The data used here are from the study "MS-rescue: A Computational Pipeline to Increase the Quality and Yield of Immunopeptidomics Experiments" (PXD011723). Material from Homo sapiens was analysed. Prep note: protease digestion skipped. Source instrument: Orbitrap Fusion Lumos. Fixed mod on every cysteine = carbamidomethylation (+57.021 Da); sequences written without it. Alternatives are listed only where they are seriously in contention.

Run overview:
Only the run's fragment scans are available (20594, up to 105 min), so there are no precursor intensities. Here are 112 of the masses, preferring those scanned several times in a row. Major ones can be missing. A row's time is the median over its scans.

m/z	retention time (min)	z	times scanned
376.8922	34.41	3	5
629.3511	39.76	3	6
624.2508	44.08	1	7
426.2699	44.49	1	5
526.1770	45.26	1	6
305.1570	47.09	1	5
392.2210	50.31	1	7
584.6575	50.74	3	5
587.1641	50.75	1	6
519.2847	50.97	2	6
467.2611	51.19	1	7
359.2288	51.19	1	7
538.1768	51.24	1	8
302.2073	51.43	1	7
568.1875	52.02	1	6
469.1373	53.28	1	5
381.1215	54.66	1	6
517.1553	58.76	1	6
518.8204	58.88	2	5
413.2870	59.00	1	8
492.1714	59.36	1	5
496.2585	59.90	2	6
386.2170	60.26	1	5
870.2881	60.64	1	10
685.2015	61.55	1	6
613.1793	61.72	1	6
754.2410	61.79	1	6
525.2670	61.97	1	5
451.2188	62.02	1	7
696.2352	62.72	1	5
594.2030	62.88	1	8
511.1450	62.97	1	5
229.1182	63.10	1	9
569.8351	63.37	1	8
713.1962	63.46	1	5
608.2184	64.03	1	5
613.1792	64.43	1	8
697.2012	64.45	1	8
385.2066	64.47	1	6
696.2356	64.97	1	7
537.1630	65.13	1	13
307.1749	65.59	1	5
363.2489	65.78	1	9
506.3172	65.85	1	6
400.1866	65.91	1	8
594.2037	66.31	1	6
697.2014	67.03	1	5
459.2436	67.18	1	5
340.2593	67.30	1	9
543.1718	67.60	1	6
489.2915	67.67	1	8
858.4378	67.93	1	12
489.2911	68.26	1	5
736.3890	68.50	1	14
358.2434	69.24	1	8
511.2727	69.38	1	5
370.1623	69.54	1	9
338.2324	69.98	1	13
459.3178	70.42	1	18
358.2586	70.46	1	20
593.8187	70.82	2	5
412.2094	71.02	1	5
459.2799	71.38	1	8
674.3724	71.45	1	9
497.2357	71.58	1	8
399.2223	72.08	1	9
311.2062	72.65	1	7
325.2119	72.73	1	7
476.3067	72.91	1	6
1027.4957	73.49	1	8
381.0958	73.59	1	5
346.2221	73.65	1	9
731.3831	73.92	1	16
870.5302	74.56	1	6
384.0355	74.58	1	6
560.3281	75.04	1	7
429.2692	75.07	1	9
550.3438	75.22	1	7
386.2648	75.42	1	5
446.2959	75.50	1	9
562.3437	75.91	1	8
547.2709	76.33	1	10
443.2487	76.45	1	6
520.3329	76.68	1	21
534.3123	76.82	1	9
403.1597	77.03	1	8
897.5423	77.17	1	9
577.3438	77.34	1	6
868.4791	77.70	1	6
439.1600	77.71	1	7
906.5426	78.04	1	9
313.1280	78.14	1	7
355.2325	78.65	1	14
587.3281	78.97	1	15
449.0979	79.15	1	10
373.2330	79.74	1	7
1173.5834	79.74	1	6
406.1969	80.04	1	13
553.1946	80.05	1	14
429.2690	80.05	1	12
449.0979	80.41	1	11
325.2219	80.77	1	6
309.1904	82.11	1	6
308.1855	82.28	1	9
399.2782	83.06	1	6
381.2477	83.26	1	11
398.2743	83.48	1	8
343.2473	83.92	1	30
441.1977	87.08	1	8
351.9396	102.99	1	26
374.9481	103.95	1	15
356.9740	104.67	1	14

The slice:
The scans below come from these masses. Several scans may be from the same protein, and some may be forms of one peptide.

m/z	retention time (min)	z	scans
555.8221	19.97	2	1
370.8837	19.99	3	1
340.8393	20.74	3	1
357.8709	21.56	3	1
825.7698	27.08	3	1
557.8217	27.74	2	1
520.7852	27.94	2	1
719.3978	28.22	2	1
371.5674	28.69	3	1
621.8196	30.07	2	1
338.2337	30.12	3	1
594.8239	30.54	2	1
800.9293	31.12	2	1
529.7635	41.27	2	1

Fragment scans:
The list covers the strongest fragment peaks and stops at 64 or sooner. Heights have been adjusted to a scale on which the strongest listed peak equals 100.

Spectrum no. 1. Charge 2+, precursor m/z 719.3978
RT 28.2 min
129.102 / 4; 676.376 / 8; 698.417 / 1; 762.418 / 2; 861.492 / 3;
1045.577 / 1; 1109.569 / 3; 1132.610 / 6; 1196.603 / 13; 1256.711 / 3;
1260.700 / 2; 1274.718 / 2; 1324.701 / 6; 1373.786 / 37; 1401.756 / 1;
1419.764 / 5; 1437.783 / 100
Possible peptides: {"IKSTM[Oxidation]GKPQRLY": 0.99}
Source protein: Large ribosomal subunit protein uL1 (RPL10A, P62906)
Annotation: precursor at 1437.783, y10 at 1196.603, y5 at 676.376, y10-CH4SO at 1132.610, y11 at 1324.701, b11 at 1256.711, y7 at 861.492, y9 at 1109.569, y11-CH4SO at 1260.700, b7 at 762.418, b7-CH4SO at 698.417, y9-CH4SO at 1045.577

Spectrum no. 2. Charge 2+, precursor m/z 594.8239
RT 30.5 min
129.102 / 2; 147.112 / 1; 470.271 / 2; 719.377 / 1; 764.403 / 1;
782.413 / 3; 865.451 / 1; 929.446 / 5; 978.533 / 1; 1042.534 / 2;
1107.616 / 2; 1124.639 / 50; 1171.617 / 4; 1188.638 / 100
Possible peptides: {"RLAEPSQM[Oxidation]LK": 0.90}
Source protein: Catenin beta-1 (CTNNB1, P35222)
Annotation: precursor at 1188.638, b8 at 929.446, b7 at 782.413, b4 at 470.271, y1-H2O at 129.102, b9 at 1042.534, y6 at 719.377, b8-CH4SO at 865.451, b7-H2O at 764.403, b9-CH4SO at 978.533, y1 at 147.112

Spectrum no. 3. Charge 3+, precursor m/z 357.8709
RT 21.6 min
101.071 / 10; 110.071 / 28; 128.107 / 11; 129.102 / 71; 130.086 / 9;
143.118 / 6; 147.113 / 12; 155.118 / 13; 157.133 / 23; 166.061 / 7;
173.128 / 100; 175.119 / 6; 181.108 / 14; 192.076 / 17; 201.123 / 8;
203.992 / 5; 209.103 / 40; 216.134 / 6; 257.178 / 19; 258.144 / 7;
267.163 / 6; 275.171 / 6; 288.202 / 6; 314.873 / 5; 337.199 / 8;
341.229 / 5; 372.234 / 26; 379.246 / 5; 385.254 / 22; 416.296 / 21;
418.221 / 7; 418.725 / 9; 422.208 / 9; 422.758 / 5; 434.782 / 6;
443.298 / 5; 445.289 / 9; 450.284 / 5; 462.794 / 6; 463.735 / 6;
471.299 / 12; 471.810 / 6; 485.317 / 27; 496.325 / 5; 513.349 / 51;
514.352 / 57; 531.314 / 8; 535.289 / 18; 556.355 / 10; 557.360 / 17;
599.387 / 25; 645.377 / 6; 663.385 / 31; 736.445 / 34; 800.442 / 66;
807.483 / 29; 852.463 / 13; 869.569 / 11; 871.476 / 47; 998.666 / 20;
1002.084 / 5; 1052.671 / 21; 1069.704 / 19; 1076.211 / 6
Possible peptides: {"TVAHKIM[Oxidation]QK": 0.99}
Source protein: Splicing factor 45 (RBM17, Q96I25)
Annotation: a2 at 173.128, y1-H2O at 129.102, y6 at 800.442, y7 at 871.476, y6-CH4SO at 736.445, y5 at 663.385, y7-CH4SO at 807.483, imm. H at 110.071, y5-CH4SO at 599.387, y4 at 535.289, y1 at 147.113, imm. Q at 101.071, y3 at 422.208, y1-NH3 at 130.086, b2 at 201.123, int AHK at 337.199, y2-NH3 at 258.144, y2 at 275.171, int HKI at 379.246, int AHKI at 450.284

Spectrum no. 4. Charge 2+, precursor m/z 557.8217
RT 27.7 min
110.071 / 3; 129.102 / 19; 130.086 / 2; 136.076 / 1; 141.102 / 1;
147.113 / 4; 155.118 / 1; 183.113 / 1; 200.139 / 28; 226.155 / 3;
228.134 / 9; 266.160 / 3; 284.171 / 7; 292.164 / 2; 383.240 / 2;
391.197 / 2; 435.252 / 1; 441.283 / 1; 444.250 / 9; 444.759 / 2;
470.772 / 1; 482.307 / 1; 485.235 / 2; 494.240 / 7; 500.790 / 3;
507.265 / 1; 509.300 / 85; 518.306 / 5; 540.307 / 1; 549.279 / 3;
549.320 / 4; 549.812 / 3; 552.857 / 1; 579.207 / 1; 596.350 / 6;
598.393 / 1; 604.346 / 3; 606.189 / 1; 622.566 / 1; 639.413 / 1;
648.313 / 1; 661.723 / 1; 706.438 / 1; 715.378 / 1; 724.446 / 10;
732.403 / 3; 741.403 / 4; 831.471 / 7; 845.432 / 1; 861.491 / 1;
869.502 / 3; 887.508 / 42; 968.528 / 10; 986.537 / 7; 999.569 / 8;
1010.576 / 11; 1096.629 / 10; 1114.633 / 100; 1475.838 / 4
Possible peptides: {"NIYKNVVHK": 0.99}
Source protein: 5'-3' exoribonuclease 2 (XRN2, Q9H0D6)
Annotation: precursor at 1114.633, y7 at 887.508, a2 at 200.139, y1-H2O at 129.102, y6 at 724.446, b8 at 968.528, b2 at 228.134, y2 at 284.171, b7 at 831.471, y5 at 596.350, y1 at 147.113, imm. H at 110.071, b6 at 732.403, y2-H2O at 266.160, b3 at 391.197, y3 at 383.240, y1-NH3 at 130.086, imm. Y at 136.076, b6-NH3 at 715.378, y4 at 482.307, int KNVV at 441.283

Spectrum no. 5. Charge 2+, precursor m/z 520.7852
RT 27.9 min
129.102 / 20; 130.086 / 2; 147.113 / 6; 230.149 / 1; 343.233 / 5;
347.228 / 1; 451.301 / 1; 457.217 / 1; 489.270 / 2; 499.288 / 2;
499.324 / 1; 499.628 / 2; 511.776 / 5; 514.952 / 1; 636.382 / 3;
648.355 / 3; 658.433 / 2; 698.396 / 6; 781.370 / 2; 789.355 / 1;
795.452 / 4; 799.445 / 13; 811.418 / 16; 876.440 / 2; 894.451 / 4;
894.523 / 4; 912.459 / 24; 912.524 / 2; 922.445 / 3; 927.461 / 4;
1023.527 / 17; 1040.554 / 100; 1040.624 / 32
Possible peptides: {"KTYETASLK": 0.99}
Source protein: Iron-sulfur clusters transporter ABCB7, mitochondrial (ABCB7, O75027)
Annotation: precursor at 1040.554, y8 at 912.459, y1-H2O at 129.102, y7 at 811.418, y1 at 147.113, precursor-H2O++ at 511.776, b8 at 894.451, y6 at 648.355, y1-NH3 at 130.086, b7 at 781.370, b8-H2O at 876.440, b2 at 230.149, y3 at 347.228

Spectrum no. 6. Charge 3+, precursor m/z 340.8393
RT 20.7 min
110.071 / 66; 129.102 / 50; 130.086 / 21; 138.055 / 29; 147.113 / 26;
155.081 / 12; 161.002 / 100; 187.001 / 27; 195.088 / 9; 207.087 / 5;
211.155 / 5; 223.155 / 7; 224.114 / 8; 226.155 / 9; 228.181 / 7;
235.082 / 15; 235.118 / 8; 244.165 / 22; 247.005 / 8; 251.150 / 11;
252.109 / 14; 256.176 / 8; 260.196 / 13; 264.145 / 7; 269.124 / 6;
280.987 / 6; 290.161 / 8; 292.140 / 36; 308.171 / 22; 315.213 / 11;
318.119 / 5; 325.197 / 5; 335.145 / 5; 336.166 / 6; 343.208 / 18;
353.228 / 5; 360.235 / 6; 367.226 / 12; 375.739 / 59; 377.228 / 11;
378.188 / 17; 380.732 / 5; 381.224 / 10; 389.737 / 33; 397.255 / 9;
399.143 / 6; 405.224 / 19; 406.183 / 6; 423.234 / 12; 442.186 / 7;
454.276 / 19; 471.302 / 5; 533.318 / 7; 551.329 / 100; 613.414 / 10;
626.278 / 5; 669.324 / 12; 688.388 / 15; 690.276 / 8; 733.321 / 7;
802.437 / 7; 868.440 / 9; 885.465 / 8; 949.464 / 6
Possible peptides: {"AM[Oxidation]NHPGHLK": 0.99}
Source protein: Dihydrofolate reductase (DHFR, P00374)
Annotation: y5 at 551.329, imm. H at 110.071, y1-H2O at 129.102, int HPG at 292.140, y1 at 147.113, int GHL at 308.171, y1-NH3 at 130.086, int PGHL at 405.224, y4 at 454.276, y6 at 688.388, y2 at 260.196, b2-CH4SO at 155.081, y3 at 397.255, y8-CH4SO at 885.465, y7 at 802.437, b4-CH4SO at 406.183, y8 at 949.464, int M[Oxidation]NH at 399.143, b3-CH4SO at 269.124

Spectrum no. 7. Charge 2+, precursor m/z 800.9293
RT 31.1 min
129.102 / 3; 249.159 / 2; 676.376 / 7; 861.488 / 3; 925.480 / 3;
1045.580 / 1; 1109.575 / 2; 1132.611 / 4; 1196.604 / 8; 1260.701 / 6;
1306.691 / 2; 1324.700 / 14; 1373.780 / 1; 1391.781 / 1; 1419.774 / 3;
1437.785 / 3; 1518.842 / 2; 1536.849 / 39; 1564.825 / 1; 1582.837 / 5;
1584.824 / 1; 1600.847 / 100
Against scan 1, the neutral mass is about 163.06 Da heavier. Recurring here: that scan's y5, y7, y9, y10 and y11. Shifted by that mass: scan 1's b7 to 925.480 (b8 here), b11 to 1419.774 (b12 here).
Possible peptides: {"YIKSTM[Oxidation]GKPQRLY": 0.99}
Source protein: Large ribosomal subunit protein uL1 (RPL10A, P62906)
Annotation: precursor at 1600.847, y11 at 1324.700, y10 at 1196.604, y5 at 676.376, y11-CH4SO at 1260.701, y10-CH4SO at 1132.611, y12 at 1437.785, y7 at 861.488, b8 at 925.480, b12 at 1419.774, y9 at 1109.575, a2 at 249.159, b11 at 1306.691, a12 at 1391.781, y12-CH4SO at 1373.780, y9-CH4SO at 1045.580

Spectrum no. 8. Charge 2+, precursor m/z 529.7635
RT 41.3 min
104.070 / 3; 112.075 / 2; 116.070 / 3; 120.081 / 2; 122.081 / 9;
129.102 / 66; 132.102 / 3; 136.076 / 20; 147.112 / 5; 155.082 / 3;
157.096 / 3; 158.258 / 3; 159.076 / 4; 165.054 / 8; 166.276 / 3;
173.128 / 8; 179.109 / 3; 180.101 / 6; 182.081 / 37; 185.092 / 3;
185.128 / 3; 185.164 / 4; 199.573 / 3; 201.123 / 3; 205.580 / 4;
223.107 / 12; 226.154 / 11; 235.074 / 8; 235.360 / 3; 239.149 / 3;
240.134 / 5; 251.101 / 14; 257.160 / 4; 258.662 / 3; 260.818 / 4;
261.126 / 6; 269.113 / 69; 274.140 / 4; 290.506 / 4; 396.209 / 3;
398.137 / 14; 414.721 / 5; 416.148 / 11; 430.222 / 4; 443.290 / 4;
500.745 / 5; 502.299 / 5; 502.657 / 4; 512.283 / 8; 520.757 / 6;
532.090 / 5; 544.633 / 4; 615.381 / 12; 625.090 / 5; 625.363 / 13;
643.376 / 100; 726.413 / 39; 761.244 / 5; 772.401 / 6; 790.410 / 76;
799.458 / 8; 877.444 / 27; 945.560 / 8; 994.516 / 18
Possible peptides: no confident match

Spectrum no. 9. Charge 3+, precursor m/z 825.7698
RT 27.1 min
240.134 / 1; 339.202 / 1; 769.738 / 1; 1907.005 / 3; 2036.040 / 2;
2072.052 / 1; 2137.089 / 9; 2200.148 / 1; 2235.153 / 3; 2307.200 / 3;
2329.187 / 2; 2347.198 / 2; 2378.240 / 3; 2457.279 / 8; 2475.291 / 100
Possible peptides: {"PAAVTESKEGTEASASKGLEKKEK": 0.90}
Source protein: Signal peptide peptidase (HM13, Q8TCT9)
Annotation: precursor at 2475.291, y20 at 2137.089, y23 at 2378.240, y22 at 2307.200, y18 at 1907.005, y19 at 2036.040, b23 at 2329.187, b3 at 240.134, b22 at 2200.148, b4 at 339.202, b21 at 2072.052, y22+++ at 769.738

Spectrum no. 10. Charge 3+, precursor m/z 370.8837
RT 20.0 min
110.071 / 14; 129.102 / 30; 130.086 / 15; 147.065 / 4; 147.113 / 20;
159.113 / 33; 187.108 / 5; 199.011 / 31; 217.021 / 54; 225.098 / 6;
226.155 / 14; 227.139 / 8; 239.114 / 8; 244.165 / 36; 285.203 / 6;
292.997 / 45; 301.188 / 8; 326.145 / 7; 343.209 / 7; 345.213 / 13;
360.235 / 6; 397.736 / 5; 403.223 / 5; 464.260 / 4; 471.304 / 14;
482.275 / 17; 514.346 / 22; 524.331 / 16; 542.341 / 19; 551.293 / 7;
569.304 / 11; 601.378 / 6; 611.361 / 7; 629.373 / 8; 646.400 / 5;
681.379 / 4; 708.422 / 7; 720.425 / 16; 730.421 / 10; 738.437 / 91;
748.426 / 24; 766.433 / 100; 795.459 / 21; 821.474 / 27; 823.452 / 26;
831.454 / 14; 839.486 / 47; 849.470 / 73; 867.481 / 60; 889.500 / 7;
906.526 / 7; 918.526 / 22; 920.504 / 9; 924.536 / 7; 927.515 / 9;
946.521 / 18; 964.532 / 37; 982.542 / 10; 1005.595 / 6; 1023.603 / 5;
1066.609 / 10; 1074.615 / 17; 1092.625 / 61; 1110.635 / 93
Possible peptides: {"SVRKASHTPK": 0.99}
Source protein: Ribosomal L1 domain-containing protein 1 (RSL1D1, O76021)
Annotation: b7 at 766.433, precursor at 1110.635, a7 at 738.437, b8-H2O at 849.470, b8 at 867.481, a8 at 839.486, b9 at 964.532, y2 at 244.165, a2 at 159.113, y1-H2O at 129.102, b7-H2O at 748.426, a5 at 514.346, y1 at 147.113, b5 at 542.341, b9-H2O at 946.521, y4 at 482.275, b5-H2O at 524.331, y1-NH3 at 130.086, imm. H at 110.071, y2-H2O at 226.155, b4 at 471.304, y3 at 345.213, y5 at 569.304, b6 at 629.373, y2-NH3 at 227.139, int HT at 239.114, y8-H2O at 906.526, b3 at 343.209, y5-H2O at 551.293, y8 at 924.536, b6-H2O at 611.361, int SHT at 326.145, y9-H2O at 1005.595, int SH at 225.098, int RK at 285.203, a6 at 601.378, b2 at 187.108, y9 at 1023.603, y4-H2O at 464.260

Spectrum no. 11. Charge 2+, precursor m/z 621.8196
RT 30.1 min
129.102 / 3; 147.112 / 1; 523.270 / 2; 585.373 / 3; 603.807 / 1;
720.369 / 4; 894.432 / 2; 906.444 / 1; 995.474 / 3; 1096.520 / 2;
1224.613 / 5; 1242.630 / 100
Possible peptides: {"RLFTSDSSTTK": 0.90}
Source protein: Cell division cycle protein 27 homolog (CDC27, P30260)
Annotation: precursor at 1242.630, b6 at 720.369, y1-H2O at 129.102, b9 at 995.474, b10 at 1096.520, y5 at 523.270, b8 at 894.432, y1 at 147.112

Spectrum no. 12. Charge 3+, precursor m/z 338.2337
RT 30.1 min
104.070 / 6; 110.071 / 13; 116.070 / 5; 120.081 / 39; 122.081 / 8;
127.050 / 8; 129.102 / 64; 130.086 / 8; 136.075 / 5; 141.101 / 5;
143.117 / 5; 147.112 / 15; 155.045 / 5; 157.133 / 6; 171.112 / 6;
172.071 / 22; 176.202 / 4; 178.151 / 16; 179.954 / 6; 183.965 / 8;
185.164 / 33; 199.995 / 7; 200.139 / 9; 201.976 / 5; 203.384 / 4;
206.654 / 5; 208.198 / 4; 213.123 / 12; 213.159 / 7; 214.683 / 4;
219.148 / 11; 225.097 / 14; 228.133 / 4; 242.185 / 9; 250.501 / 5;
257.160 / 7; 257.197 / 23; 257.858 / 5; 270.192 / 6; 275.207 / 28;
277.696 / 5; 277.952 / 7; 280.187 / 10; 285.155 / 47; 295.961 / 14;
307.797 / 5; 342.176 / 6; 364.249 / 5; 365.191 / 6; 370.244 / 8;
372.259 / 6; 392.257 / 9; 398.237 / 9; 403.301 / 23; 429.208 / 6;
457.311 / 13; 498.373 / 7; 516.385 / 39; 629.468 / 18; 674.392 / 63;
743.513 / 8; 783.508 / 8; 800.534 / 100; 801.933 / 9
Possible peptides: {"VLGNIIKKK": 0.99}
Source protein: Voltage-gated potassium channel subunit beta-2 (KCNAB2, Q13303)
Annotation: y7 at 800.534, y1-H2O at 129.102, int LGN at 285.155, y4 at 516.385, a2 at 185.164, y2 at 275.207, y2-H2O at 257.197, y3 at 403.301, y5 at 629.468, y1 at 147.112, y8++ at 457.311, int LGNI at 398.237, a3 at 242.185, y7-NH3++ at 392.257, y1-NH3 at 130.086, y6 at 743.513, y7-NH3 at 783.508, b2 at 213.159, y4-H2O at 498.373, y6++ at 372.259

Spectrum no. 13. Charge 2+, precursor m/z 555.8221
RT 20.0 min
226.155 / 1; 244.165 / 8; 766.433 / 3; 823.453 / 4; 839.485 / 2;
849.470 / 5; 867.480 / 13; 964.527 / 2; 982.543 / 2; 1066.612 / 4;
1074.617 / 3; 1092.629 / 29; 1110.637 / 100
Same neutral mass as scan 10, in a different charge state and at about the same time. The peaks in common include scan 10's b7, b8, b9 and y2.
Possible peptides: {"SVRKASHTPK": 0.90}
Source protein: Ribosomal L1 domain-containing protein 1 (RSL1D1, O76021)
Annotation: precursor at 1110.637, b8 at 867.480, y2 at 244.165, b8-H2O at 849.470, b7 at 766.433, a8 at 839.485, b9 at 964.527, y2-H2O at 226.155

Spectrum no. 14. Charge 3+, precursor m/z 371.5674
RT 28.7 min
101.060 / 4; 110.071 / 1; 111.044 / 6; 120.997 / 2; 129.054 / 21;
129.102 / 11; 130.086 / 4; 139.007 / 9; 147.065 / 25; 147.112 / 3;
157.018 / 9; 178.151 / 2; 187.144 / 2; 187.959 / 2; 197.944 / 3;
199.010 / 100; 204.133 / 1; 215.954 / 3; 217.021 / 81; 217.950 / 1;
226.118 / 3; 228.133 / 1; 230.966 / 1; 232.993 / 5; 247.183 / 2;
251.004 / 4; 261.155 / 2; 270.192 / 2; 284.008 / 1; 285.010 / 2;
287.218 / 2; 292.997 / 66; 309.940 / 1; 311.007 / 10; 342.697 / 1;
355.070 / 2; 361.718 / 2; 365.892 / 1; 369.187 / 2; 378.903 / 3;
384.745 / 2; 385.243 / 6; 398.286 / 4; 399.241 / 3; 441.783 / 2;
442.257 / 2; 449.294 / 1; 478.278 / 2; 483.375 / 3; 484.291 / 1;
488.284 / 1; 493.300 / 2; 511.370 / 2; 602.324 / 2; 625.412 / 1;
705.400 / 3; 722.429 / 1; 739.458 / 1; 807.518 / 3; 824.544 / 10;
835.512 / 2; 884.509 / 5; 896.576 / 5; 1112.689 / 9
Possible peptides: {"RLKLNNLNK": 0.90}
Source protein: Shugoshin 2 (SGO2, Q562F6)
Annotation: y1-H2O at 129.102, precursor at 1112.689, b3 at 398.286, y1-NH3 at 130.086, a4 at 483.375, y1 at 147.112, b2 at 270.192, y2 at 261.155, b4-H2O++ at 247.183, b7-NH3 at 835.512, y5 at 602.324, b6-NH3++ at 361.718, b4 at 511.370, precursor-NH3+++ at 365.892, b5 at 625.412, y4 at 488.284, b6 at 739.458, b6-NH3 at 722.429

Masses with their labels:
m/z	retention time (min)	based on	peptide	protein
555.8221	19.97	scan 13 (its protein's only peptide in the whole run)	SVRKASHTPK	RSL1D1 (rests on one peptide)
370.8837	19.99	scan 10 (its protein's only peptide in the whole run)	SVRKASHTPK	RSL1D1 (rests on one peptide)
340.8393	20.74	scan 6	AM[Oxidation]NHPGHLK	DHFR
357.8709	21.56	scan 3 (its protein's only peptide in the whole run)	TVAHKIM[Oxidation]QK	RBM17 (rests on one peptide)
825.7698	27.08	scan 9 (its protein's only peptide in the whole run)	PAAVTESKEGTEASASKGLEKKEK	HM13 (rests on one peptide)
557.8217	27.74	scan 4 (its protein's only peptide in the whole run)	NIYKNVVHK	XRN2 (rests on one peptide)
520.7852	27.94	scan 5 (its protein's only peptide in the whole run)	KTYETASLK	ABCB7 (rests on one peptide)
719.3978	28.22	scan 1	IKSTM[Oxidation]GKPQRLY	RPL10A
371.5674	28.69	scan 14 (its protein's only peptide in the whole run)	RLKLNNLNK	SGO2 (rests on one peptide)
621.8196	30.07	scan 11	RLFTSDSSTTK	CDC27
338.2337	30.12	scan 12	VLGNIIKKK	KCNAB2
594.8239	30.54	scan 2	RLAEPSQM[Oxidation]LK	CTNNB1
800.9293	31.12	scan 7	YIKSTM[Oxidation]GKPQRLY	RPL10A
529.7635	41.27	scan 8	unknown	-

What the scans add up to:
- Scans 1 and 7: 2 peptides of Large ribosomal subunit protein uL1 (RPL10A, P62906). These scans cover residues 205-217 of its 217 residues.